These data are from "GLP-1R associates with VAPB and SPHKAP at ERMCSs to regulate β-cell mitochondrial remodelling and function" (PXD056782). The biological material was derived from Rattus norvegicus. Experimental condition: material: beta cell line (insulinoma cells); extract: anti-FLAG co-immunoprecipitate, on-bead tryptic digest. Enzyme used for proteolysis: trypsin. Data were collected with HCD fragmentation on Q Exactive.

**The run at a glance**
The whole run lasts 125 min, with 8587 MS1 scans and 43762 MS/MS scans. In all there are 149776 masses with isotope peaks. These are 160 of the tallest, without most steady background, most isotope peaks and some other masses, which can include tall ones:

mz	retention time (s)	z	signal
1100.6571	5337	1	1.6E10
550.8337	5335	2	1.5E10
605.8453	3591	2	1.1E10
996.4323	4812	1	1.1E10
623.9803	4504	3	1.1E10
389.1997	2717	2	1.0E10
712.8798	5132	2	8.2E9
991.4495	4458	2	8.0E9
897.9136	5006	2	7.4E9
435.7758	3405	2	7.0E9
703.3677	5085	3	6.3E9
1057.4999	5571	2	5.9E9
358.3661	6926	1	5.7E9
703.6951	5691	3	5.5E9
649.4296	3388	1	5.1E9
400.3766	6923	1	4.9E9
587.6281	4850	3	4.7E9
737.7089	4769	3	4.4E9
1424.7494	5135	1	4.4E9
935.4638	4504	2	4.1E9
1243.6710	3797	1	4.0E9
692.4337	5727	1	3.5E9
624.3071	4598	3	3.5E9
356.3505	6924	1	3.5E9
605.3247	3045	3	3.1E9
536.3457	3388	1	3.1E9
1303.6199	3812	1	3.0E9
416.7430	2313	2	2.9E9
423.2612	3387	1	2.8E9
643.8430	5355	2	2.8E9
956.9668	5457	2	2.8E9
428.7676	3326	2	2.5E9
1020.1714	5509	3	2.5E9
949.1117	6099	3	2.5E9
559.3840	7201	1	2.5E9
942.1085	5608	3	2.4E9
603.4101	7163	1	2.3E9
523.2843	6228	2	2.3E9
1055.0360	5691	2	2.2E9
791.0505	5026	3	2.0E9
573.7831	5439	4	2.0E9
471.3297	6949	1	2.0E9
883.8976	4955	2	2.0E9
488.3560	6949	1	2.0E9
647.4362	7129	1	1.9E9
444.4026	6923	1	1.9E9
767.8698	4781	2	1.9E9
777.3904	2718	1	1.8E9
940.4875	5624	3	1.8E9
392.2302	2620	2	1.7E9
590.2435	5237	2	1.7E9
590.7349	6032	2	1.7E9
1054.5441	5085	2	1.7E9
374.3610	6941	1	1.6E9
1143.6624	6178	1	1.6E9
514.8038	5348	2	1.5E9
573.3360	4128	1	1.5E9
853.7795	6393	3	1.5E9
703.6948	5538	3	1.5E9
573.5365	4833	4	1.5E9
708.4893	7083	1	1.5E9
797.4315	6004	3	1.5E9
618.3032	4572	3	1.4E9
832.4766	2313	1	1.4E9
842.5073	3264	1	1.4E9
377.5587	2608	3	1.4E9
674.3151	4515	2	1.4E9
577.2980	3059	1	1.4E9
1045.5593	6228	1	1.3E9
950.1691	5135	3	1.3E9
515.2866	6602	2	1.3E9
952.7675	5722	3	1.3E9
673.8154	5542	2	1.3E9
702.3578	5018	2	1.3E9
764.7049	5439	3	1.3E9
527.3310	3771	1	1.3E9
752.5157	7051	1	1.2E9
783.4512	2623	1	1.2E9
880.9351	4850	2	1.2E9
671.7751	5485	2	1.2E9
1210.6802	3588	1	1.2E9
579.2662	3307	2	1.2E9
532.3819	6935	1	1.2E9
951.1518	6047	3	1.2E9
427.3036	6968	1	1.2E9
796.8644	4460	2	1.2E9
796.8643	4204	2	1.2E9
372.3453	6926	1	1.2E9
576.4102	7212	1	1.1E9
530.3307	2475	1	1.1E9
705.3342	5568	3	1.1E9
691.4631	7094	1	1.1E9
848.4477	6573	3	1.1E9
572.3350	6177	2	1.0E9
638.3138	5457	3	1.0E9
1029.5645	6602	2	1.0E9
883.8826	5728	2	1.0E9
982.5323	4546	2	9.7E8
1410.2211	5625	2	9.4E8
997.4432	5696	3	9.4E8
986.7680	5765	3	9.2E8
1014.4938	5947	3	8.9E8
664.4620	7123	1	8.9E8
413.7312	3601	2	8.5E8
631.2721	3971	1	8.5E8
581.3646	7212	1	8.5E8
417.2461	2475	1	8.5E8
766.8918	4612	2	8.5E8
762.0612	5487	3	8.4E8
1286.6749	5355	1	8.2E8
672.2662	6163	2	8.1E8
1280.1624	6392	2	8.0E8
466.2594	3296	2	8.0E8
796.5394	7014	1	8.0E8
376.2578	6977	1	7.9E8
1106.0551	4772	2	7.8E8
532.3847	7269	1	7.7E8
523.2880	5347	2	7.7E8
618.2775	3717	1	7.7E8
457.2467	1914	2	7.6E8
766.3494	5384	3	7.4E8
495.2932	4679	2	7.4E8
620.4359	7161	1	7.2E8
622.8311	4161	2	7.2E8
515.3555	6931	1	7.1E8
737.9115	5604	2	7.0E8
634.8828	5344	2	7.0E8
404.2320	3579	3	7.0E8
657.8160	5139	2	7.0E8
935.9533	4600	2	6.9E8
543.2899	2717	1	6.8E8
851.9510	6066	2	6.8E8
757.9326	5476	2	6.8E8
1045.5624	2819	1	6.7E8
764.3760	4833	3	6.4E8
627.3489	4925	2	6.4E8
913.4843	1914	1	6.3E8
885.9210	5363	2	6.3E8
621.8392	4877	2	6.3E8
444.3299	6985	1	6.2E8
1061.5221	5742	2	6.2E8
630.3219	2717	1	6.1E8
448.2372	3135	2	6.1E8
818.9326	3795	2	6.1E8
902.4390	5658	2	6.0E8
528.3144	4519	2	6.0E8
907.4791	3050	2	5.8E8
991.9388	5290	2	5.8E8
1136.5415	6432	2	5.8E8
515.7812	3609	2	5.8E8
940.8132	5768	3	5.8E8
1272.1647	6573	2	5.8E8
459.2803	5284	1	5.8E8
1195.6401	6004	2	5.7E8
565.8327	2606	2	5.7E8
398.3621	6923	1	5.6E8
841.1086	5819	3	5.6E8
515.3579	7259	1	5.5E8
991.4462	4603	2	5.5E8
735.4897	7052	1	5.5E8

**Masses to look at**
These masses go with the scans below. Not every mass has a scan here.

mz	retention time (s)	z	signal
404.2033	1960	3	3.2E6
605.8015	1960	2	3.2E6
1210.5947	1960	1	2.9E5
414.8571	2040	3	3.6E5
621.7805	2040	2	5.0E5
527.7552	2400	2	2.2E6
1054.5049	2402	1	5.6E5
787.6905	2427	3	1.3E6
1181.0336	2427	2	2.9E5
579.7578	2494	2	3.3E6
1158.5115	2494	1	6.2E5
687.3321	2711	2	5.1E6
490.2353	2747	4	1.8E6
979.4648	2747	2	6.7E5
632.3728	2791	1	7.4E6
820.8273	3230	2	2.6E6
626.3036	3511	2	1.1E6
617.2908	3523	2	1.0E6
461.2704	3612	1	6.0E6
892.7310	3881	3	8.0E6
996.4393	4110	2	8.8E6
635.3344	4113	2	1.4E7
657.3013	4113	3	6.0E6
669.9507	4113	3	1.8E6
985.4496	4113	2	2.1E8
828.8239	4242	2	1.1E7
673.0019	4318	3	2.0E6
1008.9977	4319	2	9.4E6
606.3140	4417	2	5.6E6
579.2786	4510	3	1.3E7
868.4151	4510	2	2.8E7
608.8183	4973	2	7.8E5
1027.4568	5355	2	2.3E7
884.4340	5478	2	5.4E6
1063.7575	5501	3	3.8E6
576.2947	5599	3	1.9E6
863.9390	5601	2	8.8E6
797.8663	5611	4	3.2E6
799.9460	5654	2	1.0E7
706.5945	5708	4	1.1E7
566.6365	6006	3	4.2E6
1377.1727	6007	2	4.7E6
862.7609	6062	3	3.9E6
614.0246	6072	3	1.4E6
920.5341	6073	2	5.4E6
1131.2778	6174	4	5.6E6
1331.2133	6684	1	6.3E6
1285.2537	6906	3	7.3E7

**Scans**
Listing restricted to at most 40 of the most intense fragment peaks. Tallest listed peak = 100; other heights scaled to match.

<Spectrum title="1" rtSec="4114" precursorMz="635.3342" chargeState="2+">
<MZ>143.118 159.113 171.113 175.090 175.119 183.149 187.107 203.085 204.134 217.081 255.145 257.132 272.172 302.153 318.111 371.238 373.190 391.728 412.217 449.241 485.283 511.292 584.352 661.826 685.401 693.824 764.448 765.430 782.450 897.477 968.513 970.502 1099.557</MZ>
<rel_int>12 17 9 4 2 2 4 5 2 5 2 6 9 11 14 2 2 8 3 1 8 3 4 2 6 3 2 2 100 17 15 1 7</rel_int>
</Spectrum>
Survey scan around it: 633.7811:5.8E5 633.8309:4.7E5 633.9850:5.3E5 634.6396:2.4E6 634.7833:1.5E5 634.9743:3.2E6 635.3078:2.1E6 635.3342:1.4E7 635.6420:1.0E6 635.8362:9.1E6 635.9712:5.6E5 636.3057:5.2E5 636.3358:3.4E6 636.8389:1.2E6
Peptide candidates:
#1 GIMADPTVNVPR (0.99)
Interpreted peaks: 782.450 -> y(7) | 897.477 -> y(8) | 968.513 -> y(9) | 318.111 -> int MAD | 143.118 -> a(2) | 302.153 -> b(3) | 272.172 -> y(2) | 171.113 -> b(2) | 391.728 -> y(7)²⁺ | 485.283 -> y(4) | 1099.557 -> y(10) | 685.401 -> y(6) | 203.085 -> int MA | 584.352 -> y(5) | 175.090 -> int MA-CO | 412.217 -> int PTVN | 255.145 -> y(2)-NH3 | 764.448 -> y(7)-H2O | 175.119 -> y(1) | 765.430 -> y(7)-NH3 | 371.238 -> y(3) | 373.190 -> b(4) | 449.241 -> y(8)²⁺

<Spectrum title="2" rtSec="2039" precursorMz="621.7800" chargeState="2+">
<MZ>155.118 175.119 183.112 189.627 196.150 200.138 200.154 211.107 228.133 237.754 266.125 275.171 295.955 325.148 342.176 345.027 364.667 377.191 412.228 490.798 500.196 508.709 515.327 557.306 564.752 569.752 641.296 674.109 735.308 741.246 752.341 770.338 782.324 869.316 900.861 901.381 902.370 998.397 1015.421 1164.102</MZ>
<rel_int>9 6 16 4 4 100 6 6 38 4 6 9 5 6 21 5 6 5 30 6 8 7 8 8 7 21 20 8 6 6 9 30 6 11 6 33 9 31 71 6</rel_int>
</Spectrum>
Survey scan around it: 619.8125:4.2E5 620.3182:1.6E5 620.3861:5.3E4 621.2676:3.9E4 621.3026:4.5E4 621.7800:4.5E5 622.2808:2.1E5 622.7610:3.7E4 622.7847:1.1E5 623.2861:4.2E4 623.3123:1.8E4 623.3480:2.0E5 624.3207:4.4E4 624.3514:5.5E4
Peptide candidates:
#1 NLNMENDHQK (0.99)
Interpreted peaks: 200.138 -> a(2) | 1015.421 -> y(8) | 228.133 -> b(2) | 901.381 -> y(7) | 998.397 -> y(8)-NH3 | 770.338 -> y(6) | 412.228 -> y(3) | 342.176 -> b(3) | 641.296 -> y(5) | 275.171 -> y(2) | 564.752 -> y(9)²⁺ | 211.107 -> b(2)-NH3 | 266.125 -> int HQ | 325.148 -> b(3)-NH3

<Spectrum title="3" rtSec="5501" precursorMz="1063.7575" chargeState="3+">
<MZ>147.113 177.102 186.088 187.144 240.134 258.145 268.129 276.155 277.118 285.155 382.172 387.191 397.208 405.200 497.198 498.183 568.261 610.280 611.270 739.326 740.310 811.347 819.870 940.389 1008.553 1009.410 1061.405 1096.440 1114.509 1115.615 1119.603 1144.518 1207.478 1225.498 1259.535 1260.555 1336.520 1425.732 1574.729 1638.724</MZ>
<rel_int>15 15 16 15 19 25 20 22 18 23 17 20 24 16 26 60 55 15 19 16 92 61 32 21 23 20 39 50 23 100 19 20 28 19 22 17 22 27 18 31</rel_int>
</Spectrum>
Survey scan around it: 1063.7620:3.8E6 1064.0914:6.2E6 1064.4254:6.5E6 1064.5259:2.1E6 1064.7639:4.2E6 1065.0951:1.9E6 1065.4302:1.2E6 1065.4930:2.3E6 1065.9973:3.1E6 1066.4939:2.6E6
Peptide candidates:
#1 QGVDDIEKFEDEGAGFEESS[Phospho]EAGDYEEK (0.75)
#2 QGVDDIEKFEDEGAGFEES[Phospho]SEAGDYEEK (0.15)
The peaks do not settle the modification site.
Interpreted peaks for the leading candidate: 740.310 -> y(6) | 811.347 -> y(7) | 498.183 -> b(5)-NH3 | 568.261 -> y(4) | 1096.440 -> y(10)-H3PO4 | 497.198 -> b(5)-H2O | 258.145 -> y(2)-H2O | 285.155 -> b(3) | 1259.535 -> b(11)-NH3 | 276.155 -> y(2) | 940.389 -> y(8) | 268.129 -> b(3)-NH3 | 387.191 -> y(3)-H2O | 1144.518 -> b(10)-NH3 | 1009.410 -> y(9)-H3PO4 | 611.270 -> b(6)-NH3 | 277.118 -> int FE | 382.172 -> b(4)-H2O | 186.088 -> b(2) | 739.326 -> b(7)-H2O | 405.200 -> y(3) | 147.113 -> y(1) | 610.280 -> b(6)-H2O

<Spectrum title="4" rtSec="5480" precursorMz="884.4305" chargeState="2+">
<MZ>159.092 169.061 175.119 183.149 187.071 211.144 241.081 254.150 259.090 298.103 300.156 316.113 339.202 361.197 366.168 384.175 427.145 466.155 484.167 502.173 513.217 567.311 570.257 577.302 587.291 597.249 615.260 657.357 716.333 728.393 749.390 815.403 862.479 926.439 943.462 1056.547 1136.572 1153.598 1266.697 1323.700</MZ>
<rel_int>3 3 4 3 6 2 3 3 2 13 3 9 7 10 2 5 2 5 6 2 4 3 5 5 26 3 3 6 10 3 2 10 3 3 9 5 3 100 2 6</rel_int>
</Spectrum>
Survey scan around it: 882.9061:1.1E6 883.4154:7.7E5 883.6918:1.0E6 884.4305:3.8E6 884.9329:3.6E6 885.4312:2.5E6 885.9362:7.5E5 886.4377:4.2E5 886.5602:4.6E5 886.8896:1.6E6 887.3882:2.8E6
Peptide candidates:
#1 EGEEGLPLQVEPEWR (0.99)
Interpreted peaks: 1153.598 -> y(9) | 587.291 -> y(4) | 298.103 -> b(3)-H2O | 716.333 -> y(5) | 815.403 -> y(6) | 361.197 -> y(2) | 943.462 -> y(7) | 316.113 -> b(3) | 339.202 -> int PLQ | 484.167 -> b(5)-H2O | 187.071 -> b(2) | 1323.700 -> y(11) | 577.302 -> y(9)²⁺ | 1056.547 -> y(8) | 175.119 -> y(1) | 567.311 -> int PLQVE | 615.260 -> b(6) | 183.149 -> int LP-CO | 926.439 -> y(7)-NH3 | 241.081 -> int EE-H2O | 300.156 -> int EGL | 159.092 -> imm. W | 597.249 -> b(6)-H2O | 1136.572 -> y(9)-NH3 | 169.061 -> b(2)-H2O | 211.144 -> int LP | 427.145 -> b(4)-H2O | 502.173 -> b(5) | 259.090 -> int EE

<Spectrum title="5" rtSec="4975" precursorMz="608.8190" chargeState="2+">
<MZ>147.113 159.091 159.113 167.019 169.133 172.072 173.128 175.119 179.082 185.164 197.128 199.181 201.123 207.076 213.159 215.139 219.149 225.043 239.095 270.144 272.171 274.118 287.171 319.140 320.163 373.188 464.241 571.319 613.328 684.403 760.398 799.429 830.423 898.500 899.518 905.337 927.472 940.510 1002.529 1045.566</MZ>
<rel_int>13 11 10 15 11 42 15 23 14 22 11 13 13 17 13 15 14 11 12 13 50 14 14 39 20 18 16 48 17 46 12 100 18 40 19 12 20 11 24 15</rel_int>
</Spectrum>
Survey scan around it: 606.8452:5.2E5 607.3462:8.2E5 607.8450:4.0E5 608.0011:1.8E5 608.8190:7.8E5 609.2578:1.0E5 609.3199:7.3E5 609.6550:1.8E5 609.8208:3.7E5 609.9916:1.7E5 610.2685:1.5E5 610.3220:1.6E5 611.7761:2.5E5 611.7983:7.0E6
Peptide candidates:
#1 GNFVDLGLEPR (0.99)
Interpreted peaks: 799.429 -> y(7) | 272.171 -> y(2) | 571.319 -> y(5) | 684.403 -> y(6) | 172.072 -> b(2) | 898.500 -> y(8) | 319.140 -> b(3) | 175.119 -> y(1) | 1045.566 -> y(9)

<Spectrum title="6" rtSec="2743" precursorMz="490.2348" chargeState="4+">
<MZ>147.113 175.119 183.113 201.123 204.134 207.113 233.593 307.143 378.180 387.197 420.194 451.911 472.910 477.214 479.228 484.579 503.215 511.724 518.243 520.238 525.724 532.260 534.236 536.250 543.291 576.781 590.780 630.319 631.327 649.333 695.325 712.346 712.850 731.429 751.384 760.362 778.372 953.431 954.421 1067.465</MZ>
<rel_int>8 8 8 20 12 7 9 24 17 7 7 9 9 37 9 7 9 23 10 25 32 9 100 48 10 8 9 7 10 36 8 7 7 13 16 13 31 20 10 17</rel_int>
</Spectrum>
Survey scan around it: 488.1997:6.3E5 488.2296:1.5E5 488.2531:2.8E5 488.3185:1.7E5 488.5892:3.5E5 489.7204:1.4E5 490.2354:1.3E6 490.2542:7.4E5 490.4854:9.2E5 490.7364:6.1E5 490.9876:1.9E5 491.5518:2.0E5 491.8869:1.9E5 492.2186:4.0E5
Peptide candidates:
#1 TGVHHYSGNNIELGTACGK (0.99)
Interpreted peaks: 534.236 -> b(10)²⁺ | 536.250 -> y(6) | 477.214 -> b(9)²⁺ | 649.333 -> y(7) | 525.724 -> b(10)-NH3²⁺ | 778.372 -> y(8) | 307.143 -> y(3) | 1067.465 -> b(10) | 378.180 -> y(4) | 760.362 -> y(8)-H2O | 204.134 -> y(2) | 518.243 -> y(6)-H2O | 631.327 -> y(7)-H2O | 479.228 -> y(5) | 532.260 -> b(5) | 590.780 -> b(11)²⁺ | 695.325 -> b(6) | 147.113 -> y(1) | 420.194 -> b(8)²⁺

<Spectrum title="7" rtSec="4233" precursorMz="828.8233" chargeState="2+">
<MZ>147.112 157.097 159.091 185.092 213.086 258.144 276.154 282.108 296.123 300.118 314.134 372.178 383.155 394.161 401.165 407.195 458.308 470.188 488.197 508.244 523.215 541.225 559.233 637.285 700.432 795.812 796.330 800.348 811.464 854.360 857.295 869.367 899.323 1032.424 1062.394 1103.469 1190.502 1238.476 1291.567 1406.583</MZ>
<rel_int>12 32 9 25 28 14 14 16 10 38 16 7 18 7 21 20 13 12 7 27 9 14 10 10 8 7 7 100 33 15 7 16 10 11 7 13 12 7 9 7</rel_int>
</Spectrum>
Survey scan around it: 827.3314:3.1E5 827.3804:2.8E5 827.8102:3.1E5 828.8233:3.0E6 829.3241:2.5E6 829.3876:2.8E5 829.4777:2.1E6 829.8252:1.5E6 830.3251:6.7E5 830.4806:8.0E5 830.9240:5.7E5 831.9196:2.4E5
Peptide candidates:
#1 SPDTSAYC[Dioxidation]YETMEK (0.85)
Interpreted peaks: 800.348 -> y(6) | 300.118 -> b(3) | 157.097 -> a(2) | 213.086 -> int PD | 508.244 -> y(4) | 185.092 -> b(2) | 401.165 -> b(4) | 407.195 -> y(3) | 383.155 -> b(4)-H2O | 282.108 -> b(3)-H2O | 314.134 -> int PDT | 541.225 -> b(6)-H2O | 276.154 -> y(2) | 258.144 -> y(2)-H2O | 147.112 -> y(1) | 470.188 -> b(5)-H2O | 296.123 -> int PDT-H2O | 637.285 -> y(5) | 559.233 -> b(6) | 488.197 -> b(5) | 1238.476 -> y(10)-H2O | 857.295 -> b(8) | 394.161 -> int YET

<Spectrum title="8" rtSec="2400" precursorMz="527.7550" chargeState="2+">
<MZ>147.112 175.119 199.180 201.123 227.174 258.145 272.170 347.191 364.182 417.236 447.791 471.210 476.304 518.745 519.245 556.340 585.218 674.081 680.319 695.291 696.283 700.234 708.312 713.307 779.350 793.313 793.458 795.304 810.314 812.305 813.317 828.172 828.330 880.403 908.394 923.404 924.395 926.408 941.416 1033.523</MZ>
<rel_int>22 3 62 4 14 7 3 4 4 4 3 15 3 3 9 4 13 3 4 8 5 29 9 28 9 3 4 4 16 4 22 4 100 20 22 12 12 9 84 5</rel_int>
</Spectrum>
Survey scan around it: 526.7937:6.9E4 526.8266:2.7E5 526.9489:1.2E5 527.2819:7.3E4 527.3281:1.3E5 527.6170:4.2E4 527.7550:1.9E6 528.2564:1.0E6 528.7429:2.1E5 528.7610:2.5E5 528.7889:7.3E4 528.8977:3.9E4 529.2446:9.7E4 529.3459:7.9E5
Peptide candidates:
#1 ILDQSEAEK and a sodium ion in place of a proton (+21.982 Da), position not fixed by the fragments (0.90)
Interpreted peaks: 828.330 -> y(7) | 941.416 -> y(8) | 199.180 -> a(2) | 713.307 -> y(6) | 147.112 -> y(1) | 908.394 -> b(8) | 880.403 -> a(8) | 810.314 -> y(7)-H2O | 471.210 -> y(8)²⁺ | 227.174 -> b(2) | 923.404 -> y(8)-H2O | 924.395 -> y(8)-NH3 | 708.312 -> b(6) | 779.350 -> b(7) | 519.245 -> p-NH3²⁺ | 695.291 -> y(6)-H2O | 258.145 -> y(2)-H2O | 696.283 -> y(6)-NH3 | 347.191 -> y(3) | 680.319 -> a(6) | 518.745 -> p-H2O²⁺

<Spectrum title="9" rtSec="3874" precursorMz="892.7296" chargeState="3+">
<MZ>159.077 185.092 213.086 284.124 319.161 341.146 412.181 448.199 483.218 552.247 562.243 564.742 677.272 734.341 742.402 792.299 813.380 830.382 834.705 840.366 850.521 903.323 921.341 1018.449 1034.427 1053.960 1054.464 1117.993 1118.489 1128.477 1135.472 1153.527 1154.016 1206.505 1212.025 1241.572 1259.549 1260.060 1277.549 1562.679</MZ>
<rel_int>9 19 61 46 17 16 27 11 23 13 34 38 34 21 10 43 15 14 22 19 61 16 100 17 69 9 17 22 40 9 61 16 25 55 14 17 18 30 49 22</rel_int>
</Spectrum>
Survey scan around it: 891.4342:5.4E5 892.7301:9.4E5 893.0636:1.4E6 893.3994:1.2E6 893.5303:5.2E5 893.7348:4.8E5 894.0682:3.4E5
Peptide candidates:
#1 GTPDAGAASEEKGDIAATLEDDNEGDK (0.99)
Interpreted peaks: 921.341 -> y(8) | 1034.427 -> y(9) | 213.086 -> int PD | 1135.472 -> y(10) | 1206.505 -> y(11) | 1277.549 -> y(12) | 284.124 -> int PDA | 792.299 -> y(7) | 1118.489 -> y(22)²⁺ iso1 | 562.243 -> y(5) | 677.272 -> y(6) | 1260.060 -> y(25)²⁺ iso1 | 412.181 -> int PDAGA | 483.218 -> int PDAGAA | 1117.993 -> y(22)²⁺ | 1562.679 -> y(15) | 185.092 -> int PD-CO | 1259.549 -> y(25)²⁺ | 319.161 -> y(3) | 1054.464 -> y(20)²⁺ iso1 | 1018.449 -> y(19)²⁺ | 903.323 -> y(8)-H2O | 341.146 -> int PDAG | 1153.527 -> y(23)²⁺ | 552.247 -> b(7)-H2O | 448.199 -> y(4) | 1053.960 -> y(20)²⁺ | 159.077 -> b(2)

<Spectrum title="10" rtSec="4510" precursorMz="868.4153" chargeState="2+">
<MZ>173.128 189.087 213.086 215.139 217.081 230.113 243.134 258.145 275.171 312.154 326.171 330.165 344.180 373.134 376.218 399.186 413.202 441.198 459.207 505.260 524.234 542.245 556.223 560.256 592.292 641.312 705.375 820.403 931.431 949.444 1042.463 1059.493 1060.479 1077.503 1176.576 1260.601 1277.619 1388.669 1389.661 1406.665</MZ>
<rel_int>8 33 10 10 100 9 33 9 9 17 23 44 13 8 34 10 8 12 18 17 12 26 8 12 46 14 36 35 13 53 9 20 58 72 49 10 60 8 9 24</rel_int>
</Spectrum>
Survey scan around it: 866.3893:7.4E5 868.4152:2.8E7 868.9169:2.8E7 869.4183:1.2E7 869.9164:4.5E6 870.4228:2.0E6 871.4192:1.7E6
Peptide candidates:
#1 SELETVQEDLSETQK (0.99)
Interpreted peaks: 217.081 -> b(2) | 1077.503 -> y(9) | 1277.619 -> y(11) | 1060.479 -> y(9)-NH3 | 949.444 -> y(8) | 1176.576 -> y(10) | 592.292 -> y(5) | 330.165 -> b(3) | 705.375 -> y(6) | 820.403 -> y(7) | 376.218 -> y(3) | 243.134 -> int EL | 189.087 -> a(2) | 542.245 -> b(5)-H2O | 1406.665 -> y(12) | 326.171 -> int LET-H2O | 1059.493 -> y(9)-H2O | 459.207 -> b(4) | 312.154 -> b(3)-H2O | 505.260 -> y(4) | 641.312 -> b(6)-H2O | 931.431 -> y(8)-H2O | 344.180 -> int LET | 441.198 -> b(4)-H2O | 560.256 -> b(5) | 1260.601 -> y(11)-NH3 | 215.139 -> int EL-CO | 230.113 -> int TQ | 258.145 -> y(2)-NH3 | 275.171 -> y(2) | 373.134 -> int QED

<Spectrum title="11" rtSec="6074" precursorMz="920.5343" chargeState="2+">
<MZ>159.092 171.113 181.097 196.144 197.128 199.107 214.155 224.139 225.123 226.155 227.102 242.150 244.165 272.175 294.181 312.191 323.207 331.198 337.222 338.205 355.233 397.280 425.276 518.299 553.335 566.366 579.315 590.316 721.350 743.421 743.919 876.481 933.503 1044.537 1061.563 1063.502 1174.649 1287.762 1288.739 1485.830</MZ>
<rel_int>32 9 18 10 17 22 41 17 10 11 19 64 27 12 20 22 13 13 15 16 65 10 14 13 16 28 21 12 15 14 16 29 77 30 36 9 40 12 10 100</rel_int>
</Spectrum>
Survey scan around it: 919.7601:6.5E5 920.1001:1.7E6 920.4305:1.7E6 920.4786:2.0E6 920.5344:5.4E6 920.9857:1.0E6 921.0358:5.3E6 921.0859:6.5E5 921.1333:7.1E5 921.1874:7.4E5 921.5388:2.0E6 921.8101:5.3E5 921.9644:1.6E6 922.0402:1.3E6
Peptide candidates:
#1 QLLPTLLQGPSIFTSPK (0.99)
Interpreted peaks: 1485.830 -> y(14) | 933.503 -> y(9) | 355.233 -> b(3) | 242.150 -> b(2) | 214.155 -> a(2) | 1174.649 -> y(11) | 1061.563 -> y(10) | 1044.537 -> y(10)-NH3 | 876.481 -> y(8) | 244.165 -> y(2) | 312.191 -> int LPT | 199.107 -> int PT | 579.315 -> y(5) | 294.181 -> int LPT-H2O | 181.097 -> int PT-H2O | 224.139 -> b(2)-H2O | 553.335 -> b(5) | 743.919 -> y(14)²⁺ iso1 | 338.205 -> b(3)-NH3 | 337.222 -> b(3)-H2O | 743.421 -> y(14)²⁺ | 425.276 -> int LLPT | 331.198 -> y(3) | 226.155 -> y(2)-H2O | 225.123 -> b(2)-NH3 | 171.113 -> int PT-CO

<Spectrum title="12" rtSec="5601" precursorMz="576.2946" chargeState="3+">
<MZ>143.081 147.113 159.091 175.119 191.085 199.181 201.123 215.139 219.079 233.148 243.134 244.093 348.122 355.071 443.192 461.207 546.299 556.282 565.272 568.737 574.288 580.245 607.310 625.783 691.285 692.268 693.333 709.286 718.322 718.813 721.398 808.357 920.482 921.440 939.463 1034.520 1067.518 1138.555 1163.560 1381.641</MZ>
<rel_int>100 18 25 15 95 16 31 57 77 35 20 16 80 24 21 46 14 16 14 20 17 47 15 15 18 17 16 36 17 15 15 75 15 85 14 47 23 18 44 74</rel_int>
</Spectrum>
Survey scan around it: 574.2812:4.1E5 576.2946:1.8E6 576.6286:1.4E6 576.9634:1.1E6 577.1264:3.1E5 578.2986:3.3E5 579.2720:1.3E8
Peptide candidates:
#1 SMELLVEHQAQDILT (0.99)
Interpreted peaks: 191.085 -> a(2) | 348.122 -> b(3) | 219.079 -> b(2) | 1381.641 -> b(12) | 215.139 -> y(2)-H2O | 461.207 -> b(4) | 233.148 -> y(2) | 1067.518 -> b(9) | 443.192 -> b(4)-H2O | 243.134 -> int EL | 1138.555 -> b(10) | 574.288 -> b(5) | 244.093 -> int QD | 556.282 -> b(5)-H2O | 546.299 -> a(5) | 939.463 -> b(8)

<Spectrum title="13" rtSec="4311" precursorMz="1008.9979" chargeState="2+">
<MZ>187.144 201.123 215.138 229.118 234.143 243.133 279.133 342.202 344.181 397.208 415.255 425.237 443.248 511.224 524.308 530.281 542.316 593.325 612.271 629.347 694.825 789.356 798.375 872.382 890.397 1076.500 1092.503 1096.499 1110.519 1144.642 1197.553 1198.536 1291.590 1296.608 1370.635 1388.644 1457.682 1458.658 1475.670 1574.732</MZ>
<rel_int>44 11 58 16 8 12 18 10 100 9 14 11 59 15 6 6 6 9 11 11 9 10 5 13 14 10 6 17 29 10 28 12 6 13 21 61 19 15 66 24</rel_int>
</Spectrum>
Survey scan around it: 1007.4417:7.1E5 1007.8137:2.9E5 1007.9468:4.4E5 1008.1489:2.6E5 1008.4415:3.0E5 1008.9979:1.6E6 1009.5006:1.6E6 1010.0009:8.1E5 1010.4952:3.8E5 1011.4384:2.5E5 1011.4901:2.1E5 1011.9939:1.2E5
Peptide candidates:
#1 TLEVVSPSQSVTGSAGHTPY (0.99)
Interpreted peaks: 344.181 -> b(3) | 1475.670 -> y(15) | 1388.644 -> y(14) | 443.248 -> b(4) | 215.138 -> b(2) | 187.144 -> a(2) | 1574.732 -> y(16) | 1370.635 -> y(14)-H2O | 279.133 -> y(2) | 229.118 -> int EV | 1458.658 -> y(15)-NH3 | 415.255 -> a(4) | 890.397 -> y(9) | 872.382 -> y(9)-H2O | 243.133 -> int LE | 201.123 -> int VT | 425.237 -> b(4)-H2O | 629.347 -> b(6) | 342.202 -> int LEV | 1076.500 -> y(11) | 789.356 -> y(8) | 694.825 -> y(14)²⁺ | 1291.590 -> y(13) | 542.316 -> b(5) | 524.308 -> b(5)-H2O

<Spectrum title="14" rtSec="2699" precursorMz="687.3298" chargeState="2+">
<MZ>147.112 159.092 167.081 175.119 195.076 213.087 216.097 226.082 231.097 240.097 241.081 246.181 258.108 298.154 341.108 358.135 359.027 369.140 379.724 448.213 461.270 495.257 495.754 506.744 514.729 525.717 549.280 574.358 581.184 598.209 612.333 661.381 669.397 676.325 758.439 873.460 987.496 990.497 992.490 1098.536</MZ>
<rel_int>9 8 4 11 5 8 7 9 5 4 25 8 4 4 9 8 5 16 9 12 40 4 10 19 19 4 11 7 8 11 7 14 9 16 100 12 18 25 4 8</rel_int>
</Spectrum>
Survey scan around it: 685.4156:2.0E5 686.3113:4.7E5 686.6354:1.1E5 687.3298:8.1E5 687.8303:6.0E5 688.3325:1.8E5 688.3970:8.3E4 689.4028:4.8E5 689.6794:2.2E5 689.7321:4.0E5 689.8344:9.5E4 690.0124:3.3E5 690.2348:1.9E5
Peptide candidates:
#1 EEQNDPSISQVK (0.98)
Interpreted peaks: 758.439 -> y(7) | 461.270 -> y(4) | 241.081 -> b(2)-H2O | 987.496 -> y(9) | 369.140 -> b(3)-H2O | 661.381 -> y(6) | 873.460 -> y(8) | 598.209 -> b(5)-H2O | 549.280 -> y(10)-H2O²⁺ | 379.724 -> y(7)²⁺ | 147.112 -> y(1) | 246.181 -> y(2) | 358.135 -> int QND | 213.087 -> int DP | 1098.536 -> y(10)-NH3 | 574.358 -> y(5) | 612.333 -> int PSISQV | 216.097 -> int SQ | 231.097 -> a(2) | 240.097 -> int EQ-H2O | 258.108 -> int EQ

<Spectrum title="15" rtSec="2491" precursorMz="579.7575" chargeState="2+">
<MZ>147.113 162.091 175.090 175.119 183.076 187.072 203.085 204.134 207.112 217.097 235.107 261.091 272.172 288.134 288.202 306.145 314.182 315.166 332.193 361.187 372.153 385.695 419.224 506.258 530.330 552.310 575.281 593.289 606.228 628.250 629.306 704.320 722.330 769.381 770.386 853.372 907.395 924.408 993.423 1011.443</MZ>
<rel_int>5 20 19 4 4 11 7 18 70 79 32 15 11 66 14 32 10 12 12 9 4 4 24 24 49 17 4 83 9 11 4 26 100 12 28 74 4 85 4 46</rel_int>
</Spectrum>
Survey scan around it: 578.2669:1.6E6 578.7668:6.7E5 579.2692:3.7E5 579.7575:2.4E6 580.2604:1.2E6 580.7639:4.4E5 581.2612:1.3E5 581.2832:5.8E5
Peptide candidates:
#1 FSAMESSSQGK (0.99)
Interpreted peaks: 722.330 -> y(7) | 924.408 -> y(9) | 593.289 -> y(6) | 217.097 -> b(2)-H2O | 853.372 -> y(8) | 207.112 -> a(2) | 288.134 -> b(3)-H2O | 1011.443 -> y(10) | 306.145 -> b(3) | 235.107 -> b(2) | 704.320 -> y(7)-H2O | 506.258 -> y(5) | 419.224 -> y(4) | 175.090 -> int AM-CO | 204.134 -> y(2) | 261.091 -> int ME | 332.193 -> y(3) | 315.166 -> y(3)-NH3 | 314.182 -> y(3)-H2O | 203.085 -> int AM | 147.113 -> y(1) | 575.281 -> y(6)-H2O | 993.423 -> y(10)-H2O

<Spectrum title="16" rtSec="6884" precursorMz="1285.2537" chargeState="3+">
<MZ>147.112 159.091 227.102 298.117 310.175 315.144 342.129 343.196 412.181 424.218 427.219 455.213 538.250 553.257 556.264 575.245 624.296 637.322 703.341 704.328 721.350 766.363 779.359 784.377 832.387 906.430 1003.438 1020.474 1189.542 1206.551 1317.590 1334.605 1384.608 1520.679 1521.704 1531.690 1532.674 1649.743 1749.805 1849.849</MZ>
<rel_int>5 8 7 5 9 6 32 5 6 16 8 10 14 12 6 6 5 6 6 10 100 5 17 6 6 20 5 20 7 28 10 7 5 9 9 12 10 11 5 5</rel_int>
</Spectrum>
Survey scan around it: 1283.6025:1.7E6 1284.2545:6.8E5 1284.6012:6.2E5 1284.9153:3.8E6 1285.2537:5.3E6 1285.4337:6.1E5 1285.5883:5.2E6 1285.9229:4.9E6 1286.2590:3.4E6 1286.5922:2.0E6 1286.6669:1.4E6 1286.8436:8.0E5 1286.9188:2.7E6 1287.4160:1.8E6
Peptide candidates: no peptide assigned

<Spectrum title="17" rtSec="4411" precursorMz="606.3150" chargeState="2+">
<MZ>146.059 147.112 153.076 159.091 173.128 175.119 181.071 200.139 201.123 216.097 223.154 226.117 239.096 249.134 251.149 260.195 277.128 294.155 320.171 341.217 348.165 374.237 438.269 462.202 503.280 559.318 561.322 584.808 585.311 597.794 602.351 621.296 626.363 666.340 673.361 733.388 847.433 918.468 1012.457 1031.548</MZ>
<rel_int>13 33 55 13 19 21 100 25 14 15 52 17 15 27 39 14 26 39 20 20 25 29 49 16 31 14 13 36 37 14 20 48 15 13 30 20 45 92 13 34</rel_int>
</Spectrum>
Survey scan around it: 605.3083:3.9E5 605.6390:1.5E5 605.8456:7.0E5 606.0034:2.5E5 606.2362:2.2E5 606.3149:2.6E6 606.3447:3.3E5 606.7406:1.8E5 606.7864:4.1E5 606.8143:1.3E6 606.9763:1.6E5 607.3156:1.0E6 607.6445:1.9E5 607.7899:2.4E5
Peptide candidates:
#1 [Carbamyl]-HIANMVENLK (0.90)
Interpreted peaks: 181.071 -> b(1) | 918.468 -> y(8) | 153.076 -> a(1) | 847.433 -> y(7) | 294.155 -> b(2) | 1031.548 -> y(9) | 147.112 -> y(1) | 503.280 -> y(4) | 374.237 -> y(3) | 733.388 -> y(6) | 602.351 -> y(5) | 462.202 -> b(4)-NH3 | 597.794 -> p-NH3²⁺ | 260.195 -> y(2)

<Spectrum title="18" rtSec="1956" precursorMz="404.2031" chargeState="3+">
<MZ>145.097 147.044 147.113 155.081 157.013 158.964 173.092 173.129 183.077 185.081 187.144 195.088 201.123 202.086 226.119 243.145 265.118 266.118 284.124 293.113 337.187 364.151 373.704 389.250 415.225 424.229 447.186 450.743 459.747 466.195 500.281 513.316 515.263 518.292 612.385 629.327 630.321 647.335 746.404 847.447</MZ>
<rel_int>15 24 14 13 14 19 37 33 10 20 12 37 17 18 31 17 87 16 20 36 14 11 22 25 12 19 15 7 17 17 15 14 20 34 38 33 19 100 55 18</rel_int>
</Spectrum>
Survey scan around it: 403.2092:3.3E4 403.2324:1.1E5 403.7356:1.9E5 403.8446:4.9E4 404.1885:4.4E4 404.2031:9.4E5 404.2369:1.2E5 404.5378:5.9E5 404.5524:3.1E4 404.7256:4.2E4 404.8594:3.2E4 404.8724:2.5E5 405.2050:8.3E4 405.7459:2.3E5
Peptide candidates:
#1 YEATVEENKK (0.99)
Interpreted peaks: 647.335 -> y(5) | 265.118 -> a(2) | 746.404 -> y(6) | 173.092 -> int AT | 293.113 -> b(2) | 518.292 -> y(4) | 629.327 -> y(5)-H2O | 173.129 -> int TV-CO | 389.250 -> y(3) | 373.704 -> y(6)²⁺ | 515.263 -> y(9)-H2O²⁺ | 424.229 -> y(7)²⁺ | 847.447 -> y(7) | 243.145 -> int NK | 459.747 -> y(8)²⁺ | 201.123 -> int TV | 500.281 -> y(4)-H2O | 145.097 -> int AT-CO | 447.186 -> b(4)-H2O | 147.113 -> y(1) | 155.081 -> int AT-H2O | 415.225 -> y(7)-H2O²⁺ | 364.151 -> b(3) | 450.743 -> y(8)-H2O²⁺

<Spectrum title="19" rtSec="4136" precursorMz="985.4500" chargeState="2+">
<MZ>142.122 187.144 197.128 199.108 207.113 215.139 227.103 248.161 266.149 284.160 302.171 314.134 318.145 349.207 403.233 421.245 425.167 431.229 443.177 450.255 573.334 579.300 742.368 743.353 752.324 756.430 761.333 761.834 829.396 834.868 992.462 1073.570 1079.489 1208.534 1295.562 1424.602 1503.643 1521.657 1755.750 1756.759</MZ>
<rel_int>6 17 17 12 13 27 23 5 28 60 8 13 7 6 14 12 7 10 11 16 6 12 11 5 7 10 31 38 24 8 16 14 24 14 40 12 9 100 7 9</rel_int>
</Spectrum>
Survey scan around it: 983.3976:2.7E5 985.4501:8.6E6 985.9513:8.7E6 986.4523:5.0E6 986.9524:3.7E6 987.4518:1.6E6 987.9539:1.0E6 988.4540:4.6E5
Peptide candidates:
#1 ITSFPESESYSYETTTK (0.99)
Interpreted peaks: 1521.657 -> y(13) | 284.160 -> b(3)-H2O | 1295.562 -> y(11) | 761.834 -> y(13)²⁺ iso1 | 761.333 -> y(13)²⁺ | 215.139 -> b(2) | 829.396 -> y(7) | 1079.489 -> y(9) | 227.103 -> int PE | 197.128 -> b(2)-H2O | 187.144 -> a(2) | 992.462 -> y(8) | 450.255 -> y(4) | 1208.534 -> y(10) | 314.134 -> int PES | 1424.602 -> y(12) | 579.300 -> y(5) | 199.108 -> int PE-CO | 443.177 -> int PESE | 742.368 -> y(6) | 431.229 -> b(4)-H2O | 1503.643 -> y(13)-H2O | 1756.759 -> y(15) iso1 | 834.868 -> y(14)²⁺ | 302.171 -> b(3) | 1755.750 -> y(15) | 752.324 -> y(13)-H2O²⁺ | 349.207 -> y(3) | 248.161 -> y(2)

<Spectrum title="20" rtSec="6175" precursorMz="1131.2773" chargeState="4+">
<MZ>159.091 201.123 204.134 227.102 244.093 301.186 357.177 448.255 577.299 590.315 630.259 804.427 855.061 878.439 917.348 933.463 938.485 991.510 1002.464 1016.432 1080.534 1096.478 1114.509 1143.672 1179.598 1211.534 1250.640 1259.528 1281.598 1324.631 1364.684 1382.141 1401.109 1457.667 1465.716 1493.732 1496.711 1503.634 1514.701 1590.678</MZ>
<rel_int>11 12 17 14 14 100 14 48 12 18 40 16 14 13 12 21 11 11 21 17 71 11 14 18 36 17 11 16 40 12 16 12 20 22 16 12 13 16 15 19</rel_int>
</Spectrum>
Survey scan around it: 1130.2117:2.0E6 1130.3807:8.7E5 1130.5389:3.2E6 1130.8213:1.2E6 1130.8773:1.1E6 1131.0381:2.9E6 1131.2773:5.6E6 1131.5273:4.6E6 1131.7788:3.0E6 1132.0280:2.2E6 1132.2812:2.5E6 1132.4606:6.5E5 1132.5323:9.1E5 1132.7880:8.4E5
Peptide candidates:
#1 YPQEHMMVQDMLSPSPMERPEATDIIENAVFENLEFPGK via the M+2 peak (0.90)
Interpreted peaks: 301.186 -> y(3) | 1080.534 -> y(9) | 448.255 -> y(4) | 630.259 -> b(10)²⁺ | 1179.598 -> y(10) | 1457.667 -> b(25)²⁺ | 933.463 -> y(8) | 1401.109 -> b(24)²⁺ | 1590.678 -> b(13) | 590.315 -> y(10)²⁺ | 204.134 -> y(2) | 1016.432 -> b(8) | 1259.528 -> b(10) | 1465.716 -> y(26)²⁺ | 1503.634 -> b(12) | 1364.684 -> y(12) | 804.427 -> y(7) | 227.102 -> int PE | 244.093 -> int QD | 357.177 -> int IEN | 1114.509 -> b(29)³⁺ | 577.299 -> y(5) | 917.348 -> b(7) | 201.123 -> int LS | 1493.732 -> y(13) | 1250.640 -> y(11)

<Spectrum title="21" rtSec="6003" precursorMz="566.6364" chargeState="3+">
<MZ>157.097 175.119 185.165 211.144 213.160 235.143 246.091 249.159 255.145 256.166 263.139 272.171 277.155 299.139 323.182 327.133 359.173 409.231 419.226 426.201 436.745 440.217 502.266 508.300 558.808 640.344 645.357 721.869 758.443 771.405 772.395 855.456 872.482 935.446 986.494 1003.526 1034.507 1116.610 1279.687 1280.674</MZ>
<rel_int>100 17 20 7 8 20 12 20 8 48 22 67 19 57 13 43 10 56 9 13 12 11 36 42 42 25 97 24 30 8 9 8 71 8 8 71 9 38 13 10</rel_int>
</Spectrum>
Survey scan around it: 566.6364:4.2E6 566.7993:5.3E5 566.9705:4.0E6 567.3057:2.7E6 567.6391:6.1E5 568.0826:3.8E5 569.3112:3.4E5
Peptide candidates:
#1 [Carbamyl]-IVYYLMNIHVHPR (0.90)
Interpreted peaks: 157.097 -> b(1) | 645.357 -> y(5) | 872.482 -> y(7) | 1003.526 -> y(8) | 272.171 -> y(2) | 299.139 -> int YY-CO | 409.231 -> y(3) | 256.166 -> b(2) | 327.133 -> int YY | 558.808 -> y(9)²⁺ | 508.300 -> y(4) | 1116.610 -> y(9) | 502.266 -> y(8)²⁺ | 758.443 -> y(6) | 640.344 -> y(10)²⁺ | 721.869 -> y(11)²⁺ | 263.139 -> int VY | 249.159 -> int YL-CO | 235.143 -> int VY-CO | 277.155 -> int YL | 175.119 -> y(1) | 426.201 -> int VYY | 323.182 -> y(5)²⁺ | 436.745 -> y(7)²⁺ | 246.091 -> int MN | 440.217 -> int YYL | 359.173 -> int LMN | 419.226 -> b(3) | 771.405 -> y(12)²⁺ | 986.494 -> y(8)-NH3 | 255.145 -> y(2)-NH3 | 855.456 -> y(7)-NH3

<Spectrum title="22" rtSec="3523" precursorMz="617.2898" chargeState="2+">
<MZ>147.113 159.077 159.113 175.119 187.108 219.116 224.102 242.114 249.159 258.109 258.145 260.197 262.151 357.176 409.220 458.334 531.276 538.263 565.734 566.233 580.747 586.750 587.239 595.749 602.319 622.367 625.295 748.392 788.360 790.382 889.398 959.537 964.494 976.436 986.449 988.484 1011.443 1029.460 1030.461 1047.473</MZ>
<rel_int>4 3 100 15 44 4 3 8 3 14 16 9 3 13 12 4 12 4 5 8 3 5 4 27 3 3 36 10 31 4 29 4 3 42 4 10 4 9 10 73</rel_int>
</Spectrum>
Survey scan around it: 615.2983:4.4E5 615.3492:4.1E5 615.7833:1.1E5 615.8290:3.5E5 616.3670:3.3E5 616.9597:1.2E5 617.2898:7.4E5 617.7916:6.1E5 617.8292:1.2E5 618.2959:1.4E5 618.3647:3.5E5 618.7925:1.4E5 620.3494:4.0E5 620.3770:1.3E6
Peptide candidates:
#1 SVASTYSEFSR (0.99)
Interpreted peaks: 159.113 -> a(2) | 1047.473 -> y(9) | 187.108 -> b(2) | 976.436 -> y(8) | 625.295 -> y(5) | 788.360 -> y(6) | 889.398 -> y(7) | 258.145 -> b(3) | 175.119 -> y(1) | 409.220 -> y(3) | 1030.461 -> y(9)-H2O iso1 | 1029.460 -> y(9)-H2O | 538.263 -> y(4) | 159.077 -> int AS | 262.151 -> y(2)

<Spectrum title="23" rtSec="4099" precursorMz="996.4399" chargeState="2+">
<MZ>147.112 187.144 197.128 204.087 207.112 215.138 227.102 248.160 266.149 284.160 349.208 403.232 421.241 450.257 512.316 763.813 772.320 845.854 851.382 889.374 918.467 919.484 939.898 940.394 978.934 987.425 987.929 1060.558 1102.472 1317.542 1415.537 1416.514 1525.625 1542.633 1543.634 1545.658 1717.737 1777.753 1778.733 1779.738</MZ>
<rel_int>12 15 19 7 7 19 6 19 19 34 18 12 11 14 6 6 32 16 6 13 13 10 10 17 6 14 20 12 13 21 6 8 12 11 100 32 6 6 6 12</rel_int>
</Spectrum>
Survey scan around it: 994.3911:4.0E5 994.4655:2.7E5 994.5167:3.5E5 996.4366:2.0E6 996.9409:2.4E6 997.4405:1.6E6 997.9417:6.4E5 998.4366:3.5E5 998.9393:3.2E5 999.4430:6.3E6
Relative to scan 19, the neutral mass is about 21.98 Da heavier. Recurring here: that scan's b(2), y(2), y(3) and y(4). Moved by the same mass, divided by the ion's charge: that scan's y(7) to 851.382, y(11) to 1317.542, y(13) to 1543.634, y(13)²⁺ to 772.320, y(14)²⁺ to 845.854.
Peptide candidates:
#1 ITSFPESESYSYETTTK and a sodium ion in place of a proton (+21.982 Da), position not fixed by the fragments (0.90)
Interpreted peaks: 1543.634 -> y(13) | 284.160 -> b(3)-H2O | 772.320 -> y(13)²⁺ | 1317.542 -> y(11) | 987.929 -> p-NH3²⁺ | 248.160 -> y(2) | 197.128 -> b(2)-H2O | 215.138 -> b(2) | 349.208 -> y(3) | 940.394 -> y(16)²⁺ iso1 | 845.854 -> y(14)²⁺ | 187.144 -> a(2) | 987.425 -> p-H2O²⁺ | 450.257 -> y(4) | 889.374 -> y(15)²⁺ | 147.112 -> y(1) | 1525.625 -> y(13)-H2O | 1542.633 -> b(13) | 939.898 -> y(16)²⁺ | 851.382 -> y(7) | 1777.753 -> y(15) | 763.813 -> y(13)-NH3²⁺ | 227.102 -> int PE

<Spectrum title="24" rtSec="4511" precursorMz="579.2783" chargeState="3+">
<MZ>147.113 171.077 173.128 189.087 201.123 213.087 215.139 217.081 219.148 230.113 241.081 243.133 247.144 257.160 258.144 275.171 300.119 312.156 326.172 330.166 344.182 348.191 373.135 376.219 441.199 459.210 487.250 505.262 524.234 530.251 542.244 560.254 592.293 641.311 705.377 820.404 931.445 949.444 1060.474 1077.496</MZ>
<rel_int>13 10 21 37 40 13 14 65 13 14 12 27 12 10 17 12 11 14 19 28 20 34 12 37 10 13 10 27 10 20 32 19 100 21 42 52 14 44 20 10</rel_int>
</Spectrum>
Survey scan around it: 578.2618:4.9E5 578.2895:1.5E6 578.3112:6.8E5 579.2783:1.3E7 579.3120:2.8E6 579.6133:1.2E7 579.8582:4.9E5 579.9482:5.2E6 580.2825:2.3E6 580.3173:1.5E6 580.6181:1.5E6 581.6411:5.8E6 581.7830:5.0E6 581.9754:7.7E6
The same neutral mass as scan 10, in a different charge state and at about the same time. The peaks in common include scan 10's y(2), y(3), y(4), y(5), y(6), y(7), y(8) and y(9).
Peptide candidates:
#1 SELETVQEDLSETQK (0.99)
Interpreted peaks: 592.293 -> y(5) | 217.081 -> b(2) | 820.404 -> y(7) | 949.444 -> y(8) | 705.377 -> y(6) | 201.123 -> int TV | 189.087 -> a(2) | 376.219 -> y(3) | 542.244 -> b(5)-H2O | 330.166 -> b(3) | 243.133 -> int EL | 505.262 -> y(4) | 641.311 -> b(6)-H2O | 173.128 -> int TV-CO | 530.251 -> y(9)-H2O²⁺ | 344.182 -> int LET | 1060.474 -> y(9)-NH3 | 326.172 -> int LET-H2O | 560.254 -> b(5) | 258.144 -> y(2)-NH3 | 312.156 -> b(3)-H2O | 215.139 -> int EL-CO | 931.445 -> y(8)-H2O | 230.113 -> int TQ | 147.113 -> y(1) | 459.210 -> b(4) | 373.135 -> int QED | 275.171 -> y(2) | 257.160 -> y(2)-H2O | 1077.496 -> y(9) | 441.199 -> b(4)-H2O | 487.250 -> y(4)-H2O

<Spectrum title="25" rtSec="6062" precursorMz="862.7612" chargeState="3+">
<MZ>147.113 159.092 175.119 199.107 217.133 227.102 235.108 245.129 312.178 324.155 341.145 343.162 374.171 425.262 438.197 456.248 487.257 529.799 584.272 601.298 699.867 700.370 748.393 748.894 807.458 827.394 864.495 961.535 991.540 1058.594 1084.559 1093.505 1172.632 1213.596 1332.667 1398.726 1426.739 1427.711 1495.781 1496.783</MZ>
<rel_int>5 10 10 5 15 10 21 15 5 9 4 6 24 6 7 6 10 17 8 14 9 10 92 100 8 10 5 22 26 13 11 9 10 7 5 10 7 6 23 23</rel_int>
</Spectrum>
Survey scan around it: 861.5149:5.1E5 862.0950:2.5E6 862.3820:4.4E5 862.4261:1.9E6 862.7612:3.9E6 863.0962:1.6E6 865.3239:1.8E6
Peptide candidates:
#1 DFPFELNPEPPEGGPPGPWVLHR via the M+2 peak (0.90)
Interpreted peaks: 748.894 -> y(14)²⁺ iso1 | 748.393 -> y(14)²⁺ | 374.171 -> int PFE | 1496.783 -> y(14) iso1 | 1495.781 -> y(14) | 961.535 -> y(8) | 235.108 -> a(2) | 529.799 -> y(9)²⁺ | 217.133 -> int FP-CO | 245.129 -> int FP | 601.298 -> int PFELN | 1058.594 -> y(9) | 1398.726 -> y(13) | 159.092 -> imm. W | 487.257 -> int PFEL | 175.119 -> y(1) | 1172.632 -> y(11) | 700.370 -> y(13)²⁺ iso1 | 227.102 -> int PE | 324.155 -> int PEP | 699.867 -> y(13)²⁺ | 807.458 -> y(6) | 438.197 -> int NPEP | 425.262 -> y(3) | 312.178 -> y(2) | 199.107 -> int PE-CO | 341.145 -> int NPE

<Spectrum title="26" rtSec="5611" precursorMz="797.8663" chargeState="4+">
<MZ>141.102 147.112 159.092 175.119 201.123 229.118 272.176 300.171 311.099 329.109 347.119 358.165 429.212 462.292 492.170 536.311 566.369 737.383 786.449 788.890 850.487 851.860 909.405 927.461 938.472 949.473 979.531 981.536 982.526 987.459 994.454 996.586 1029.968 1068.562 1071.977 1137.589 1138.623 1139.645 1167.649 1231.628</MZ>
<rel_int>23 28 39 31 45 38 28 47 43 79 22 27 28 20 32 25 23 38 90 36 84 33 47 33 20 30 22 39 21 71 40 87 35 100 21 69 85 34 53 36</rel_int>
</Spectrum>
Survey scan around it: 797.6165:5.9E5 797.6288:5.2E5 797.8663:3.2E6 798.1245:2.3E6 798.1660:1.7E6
Peptide candidates:
#1 LWEFPVN[Deamidated]NEAGLDDDGSEFHEHIFLEK (0.45)
#2 LWEFPVNN[Deamidated]EAGLDDDGSEFHEHIFLEK (0.40)
Interpreted peaks for the leading candidate: 786.449 -> y(6) | 300.171 -> b(2) | 909.405 -> y(15)²⁺ | 994.454 -> y(17)²⁺ | 159.092 -> imm. W | 1029.968 -> y(18)²⁺ | 429.212 -> b(3) | 272.176 -> a(2) | 147.112 -> y(1) | 536.311 -> y(4)

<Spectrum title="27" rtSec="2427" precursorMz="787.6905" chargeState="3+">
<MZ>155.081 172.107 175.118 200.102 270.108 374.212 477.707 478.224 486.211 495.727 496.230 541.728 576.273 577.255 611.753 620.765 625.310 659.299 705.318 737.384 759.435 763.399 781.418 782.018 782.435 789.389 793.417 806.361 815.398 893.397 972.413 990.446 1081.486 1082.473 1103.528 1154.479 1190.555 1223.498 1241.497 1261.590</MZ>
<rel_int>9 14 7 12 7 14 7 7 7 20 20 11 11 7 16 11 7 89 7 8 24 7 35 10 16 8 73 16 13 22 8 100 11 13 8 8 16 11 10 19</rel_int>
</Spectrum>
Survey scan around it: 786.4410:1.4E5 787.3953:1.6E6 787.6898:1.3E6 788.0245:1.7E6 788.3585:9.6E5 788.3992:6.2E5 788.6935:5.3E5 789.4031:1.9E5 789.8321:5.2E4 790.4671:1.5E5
Peptide candidates:
#1 QASSSSAESHQASLPSTESDQAR (0.99)
Interpreted peaks: 990.446 -> y(9) | 893.397 -> y(8) | 496.230 -> y(9)²⁺ iso1 | 495.727 -> y(9)²⁺ | 1261.590 -> y(12) | 1190.555 -> y(11) | 806.361 -> y(7) | 374.212 -> y(3) | 172.107 -> a(2) | 200.102 -> b(2) | 576.273 -> y(5) | 541.728 -> b(11)-H2O²⁺ | 1081.486 -> y(21)²⁺ | 620.765 -> b(13)-H2O²⁺ | 1241.497 -> b(13)-NH3 | 782.018 -> p-NH3³⁺ | 1154.479 -> b(12)-NH3 | 1103.528 -> y(10) | 972.413 -> b(10) | 577.255 -> b(12)-H2O²⁺ | 175.118 -> y(1) | 477.707 -> b(10)-H2O²⁺ | 705.318 -> y(6) | 270.108 -> b(3)-NH3

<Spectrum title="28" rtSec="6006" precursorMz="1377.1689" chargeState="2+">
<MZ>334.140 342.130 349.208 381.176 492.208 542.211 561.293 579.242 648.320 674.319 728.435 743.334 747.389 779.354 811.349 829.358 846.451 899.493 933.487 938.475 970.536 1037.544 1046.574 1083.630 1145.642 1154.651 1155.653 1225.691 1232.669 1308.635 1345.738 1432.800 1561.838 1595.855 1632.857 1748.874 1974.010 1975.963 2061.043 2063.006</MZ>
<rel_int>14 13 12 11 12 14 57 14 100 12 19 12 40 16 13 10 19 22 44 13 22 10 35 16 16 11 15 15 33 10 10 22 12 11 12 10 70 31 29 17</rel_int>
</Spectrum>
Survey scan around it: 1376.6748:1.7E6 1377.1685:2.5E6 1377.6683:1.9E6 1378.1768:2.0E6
Peptide candidates:
#1 FTDQSLSPEDAESLSVLSVVSPDTTK via the M+1 peak (0.90)
Interpreted peaks: 648.320 -> y(6) | 1974.010 -> y(19) | 561.293 -> y(5) | 933.487 -> y(9) | 747.389 -> y(7) | 1046.574 -> y(10) | 1232.669 -> y(12) | 2061.043 -> y(20) | 1432.800 -> y(14) | 846.451 -> y(8) | 779.354 -> b(7) | 1145.642 -> y(11) | 579.242 -> b(5) | 542.211 -> int PEDAE | 342.130 -> int PED | 1632.857 -> y(16) | 349.208 -> y(3) | 492.208 -> b(4) | 674.319 -> b(6)-H2O | 1561.838 -> y(15) | 1345.738 -> y(13)

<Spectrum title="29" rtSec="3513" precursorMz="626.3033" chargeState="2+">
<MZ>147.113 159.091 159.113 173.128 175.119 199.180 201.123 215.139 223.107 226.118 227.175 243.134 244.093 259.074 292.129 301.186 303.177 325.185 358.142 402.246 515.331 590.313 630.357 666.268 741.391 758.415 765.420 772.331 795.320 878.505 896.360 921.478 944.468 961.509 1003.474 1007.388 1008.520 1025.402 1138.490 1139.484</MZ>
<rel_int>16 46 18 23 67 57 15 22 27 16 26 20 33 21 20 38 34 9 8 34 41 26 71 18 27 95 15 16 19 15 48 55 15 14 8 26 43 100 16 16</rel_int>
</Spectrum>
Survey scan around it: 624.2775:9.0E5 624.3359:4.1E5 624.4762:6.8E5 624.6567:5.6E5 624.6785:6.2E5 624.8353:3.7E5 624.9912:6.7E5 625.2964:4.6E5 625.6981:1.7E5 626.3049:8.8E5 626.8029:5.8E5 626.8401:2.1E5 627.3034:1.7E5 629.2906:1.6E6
Peptide candidates:
#1 GGESYQDLVQR (0.99)
Interpreted peaks: 758.415 -> y(6) | 630.357 -> y(5) | 175.119 -> y(1) | 921.478 -> y(7) | 1008.520 -> y(8) | 515.331 -> y(4) | 402.246 -> y(3) | 303.177 -> y(2) | 244.093 -> b(3) | 741.391 -> y(6)-NH3 | 292.129 -> int YQ

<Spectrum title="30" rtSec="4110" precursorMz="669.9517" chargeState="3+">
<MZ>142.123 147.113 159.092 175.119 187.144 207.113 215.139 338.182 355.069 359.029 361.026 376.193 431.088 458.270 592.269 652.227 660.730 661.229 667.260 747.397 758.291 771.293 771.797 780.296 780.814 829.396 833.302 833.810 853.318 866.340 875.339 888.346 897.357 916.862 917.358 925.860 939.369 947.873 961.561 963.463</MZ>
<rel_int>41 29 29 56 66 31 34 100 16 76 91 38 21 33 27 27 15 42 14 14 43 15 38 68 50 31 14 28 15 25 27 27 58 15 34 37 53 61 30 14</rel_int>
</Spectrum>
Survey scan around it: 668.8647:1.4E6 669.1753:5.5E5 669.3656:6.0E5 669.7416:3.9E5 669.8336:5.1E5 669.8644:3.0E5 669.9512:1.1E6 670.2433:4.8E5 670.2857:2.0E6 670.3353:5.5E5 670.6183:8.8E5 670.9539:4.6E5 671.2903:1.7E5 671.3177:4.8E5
Peptide candidates:
#1 ITSFPESESYSYETTTK with a calcium ion in place of two protons (+37.947 Da); the site is not settled (0.40)
Interpreted peaks: 780.296 -> y(13)²⁺ | 187.144 -> a(2) | 947.873 -> y(16)²⁺ | 897.357 -> y(15)²⁺ | 939.369 -> y(16)-NH3²⁺ | 771.797 -> y(13)-NH3²⁺ | 215.139 -> b(2) | 829.396 -> y(7) | 147.113 -> y(1) | 888.346 -> y(15)-H2O²⁺ | 771.293 -> y(13)-H2O²⁺ | 667.260 -> y(11)²⁺

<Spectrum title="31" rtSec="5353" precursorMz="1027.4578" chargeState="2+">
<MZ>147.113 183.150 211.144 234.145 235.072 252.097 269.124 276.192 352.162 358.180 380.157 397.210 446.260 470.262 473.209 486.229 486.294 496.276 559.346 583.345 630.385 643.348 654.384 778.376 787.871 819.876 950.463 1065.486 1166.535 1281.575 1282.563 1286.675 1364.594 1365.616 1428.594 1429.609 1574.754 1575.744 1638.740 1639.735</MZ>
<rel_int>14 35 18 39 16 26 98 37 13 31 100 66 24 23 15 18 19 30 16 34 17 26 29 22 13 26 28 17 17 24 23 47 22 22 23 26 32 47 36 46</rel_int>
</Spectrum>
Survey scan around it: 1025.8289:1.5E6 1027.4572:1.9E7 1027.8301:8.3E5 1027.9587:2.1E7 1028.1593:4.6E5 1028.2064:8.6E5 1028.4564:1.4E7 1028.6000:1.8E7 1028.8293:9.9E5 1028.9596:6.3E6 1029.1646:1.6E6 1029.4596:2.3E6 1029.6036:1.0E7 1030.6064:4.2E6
Peptide candidates: unassigned

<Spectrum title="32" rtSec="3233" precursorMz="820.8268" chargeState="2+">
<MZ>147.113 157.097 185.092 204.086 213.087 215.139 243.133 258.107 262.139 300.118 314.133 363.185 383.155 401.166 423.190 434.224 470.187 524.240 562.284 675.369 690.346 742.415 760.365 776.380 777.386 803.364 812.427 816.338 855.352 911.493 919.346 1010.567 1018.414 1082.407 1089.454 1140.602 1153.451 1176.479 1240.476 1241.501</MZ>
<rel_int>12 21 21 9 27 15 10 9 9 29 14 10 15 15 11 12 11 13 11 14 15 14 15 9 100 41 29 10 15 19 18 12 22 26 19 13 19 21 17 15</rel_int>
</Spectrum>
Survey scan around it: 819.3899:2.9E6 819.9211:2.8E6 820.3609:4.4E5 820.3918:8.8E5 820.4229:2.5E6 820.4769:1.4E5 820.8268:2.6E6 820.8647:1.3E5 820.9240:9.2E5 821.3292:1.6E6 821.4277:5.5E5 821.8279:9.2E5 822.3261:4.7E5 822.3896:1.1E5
Against scan 7, this peptide measures about 15.99 Da lighter. Recurring here: scan 7's b(2), b(3), b(4) and y(1).
Peptide candidates:
#1 SPDTSAYCYETM[Oxidation]EK (0.99)
Interpreted peaks: 300.118 -> b(3) | 1082.407 -> y(8) | 1018.414 -> y(8)-CH4SO | 157.097 -> a(2) | 1176.479 -> y(10)-CH4SO | 185.092 -> b(2) | 1089.454 -> y(9)-CH4SO | 1153.451 -> y(9) | 919.346 -> y(7) | 1240.476 -> y(10) | 383.155 -> b(4)-H2O | 855.352 -> y(7)-CH4SO | 401.166 -> b(4) | 314.133 -> int PDT | 524.240 -> y(4) | 147.113 -> y(1) | 423.190 -> y(3) | 470.187 -> b(5)-H2O | 816.338 -> y(6)
Likely co-fragmented peptide: LEQEEVVHLQATDK (2+), giving 243.133 -> b(2) | 262.139 -> y(2) | 363.185 -> y(3) | 434.224 -> y(4) | 562.284 -> y(5) | 675.369 -> y(6) | 812.427 -> y(7) | 911.493 -> y(8) | 1010.567 -> y(9)

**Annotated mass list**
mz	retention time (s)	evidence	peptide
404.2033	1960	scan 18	YEATVEENKK
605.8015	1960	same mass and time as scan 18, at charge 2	YEATVEENKK
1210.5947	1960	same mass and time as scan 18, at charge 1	YEATVEENKK
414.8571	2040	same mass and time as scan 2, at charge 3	NLNMENDHQK
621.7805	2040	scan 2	NLNMENDHQK
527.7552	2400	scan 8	ILDQSEAEK plus a sodium ion in place of a proton (+21.982 Da), site not determined
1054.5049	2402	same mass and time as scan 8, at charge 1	ILDQSEAEK plus a sodium ion in place of a proton (+21.982 Da), site not determined
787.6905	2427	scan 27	QASSSSAESHQASLPSTESDQAR
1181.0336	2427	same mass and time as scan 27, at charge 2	QASSSSAESHQASLPSTESDQAR
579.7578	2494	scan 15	FSAMESSSQGK
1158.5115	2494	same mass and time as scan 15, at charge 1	FSAMESSSQGK
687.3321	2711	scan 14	EEQNDPSISQVK
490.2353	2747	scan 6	TGVHHYSGNNIELGTACGK
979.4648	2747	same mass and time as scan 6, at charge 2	TGVHHYSGNNIELGTACGK
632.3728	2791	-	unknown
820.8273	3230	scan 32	SPDTSAYCYETM[Oxidation]EK
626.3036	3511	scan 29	GGESYQDLVQR
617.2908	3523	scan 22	SVASTYSEFSR
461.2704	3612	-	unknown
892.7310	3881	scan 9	GTPDAGAASEEKGDIAATLEDDNEGDK
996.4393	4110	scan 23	ITSFPESESYSYETTTK with a sodium ion in place of a proton (+21.982 Da) (unlocalised)
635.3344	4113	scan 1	GIMADPTVNVPR
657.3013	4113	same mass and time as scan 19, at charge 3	ITSFPESESYSYETTTK
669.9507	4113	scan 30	ITSFPESESYSYETTTK with a calcium ion in place of two protons (+37.947 Da) (unlocalised) (only a guess)
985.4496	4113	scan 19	ITSFPESESYSYETTTK
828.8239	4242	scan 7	SPDTSAYC[Dioxidation]YETMEK
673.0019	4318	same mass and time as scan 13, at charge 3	TLEVVSPSQSVTGSAGHTPY
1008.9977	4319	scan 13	TLEVVSPSQSVTGSAGHTPY
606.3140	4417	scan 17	[Carbamyl]-HIANMVENLK
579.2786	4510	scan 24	SELETVQEDLSETQK
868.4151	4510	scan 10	SELETVQEDLSETQK
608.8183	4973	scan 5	GNFVDLGLEPR
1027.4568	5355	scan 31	unknown
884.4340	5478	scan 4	EGEEGLPLQVEPEWR
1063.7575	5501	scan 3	QGVDDIEKFEDEGAGFEESS[Phospho]EAGDYEEK (site uncertain)
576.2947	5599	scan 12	SMELLVEHQAQDILT
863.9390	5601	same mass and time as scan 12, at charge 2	SMELLVEHQAQDILT
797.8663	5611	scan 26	LWEFPVN[Deamidated]NEAGLDDDGSEFHEHIFLEK (uncertain)
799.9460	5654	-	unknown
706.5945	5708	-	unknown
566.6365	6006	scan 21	[Carbamyl]-IVYYLMNIHVHPR
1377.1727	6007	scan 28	FTDQSLSPEDAESLSVLSVVSPDTTK via the M+1 peak
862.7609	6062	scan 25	DFPFELNPEPPEGGPPGPWVLHR via the M+2 peak
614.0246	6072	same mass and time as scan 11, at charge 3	QLLPTLLQGPSIFTSPK
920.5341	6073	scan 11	QLLPTLLQGPSIFTSPK
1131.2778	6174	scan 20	YPQEHMMVQDMLSPSPMERPEATDIIENAVFENLEFPGK via the M+2 peak
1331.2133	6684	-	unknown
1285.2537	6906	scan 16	unknown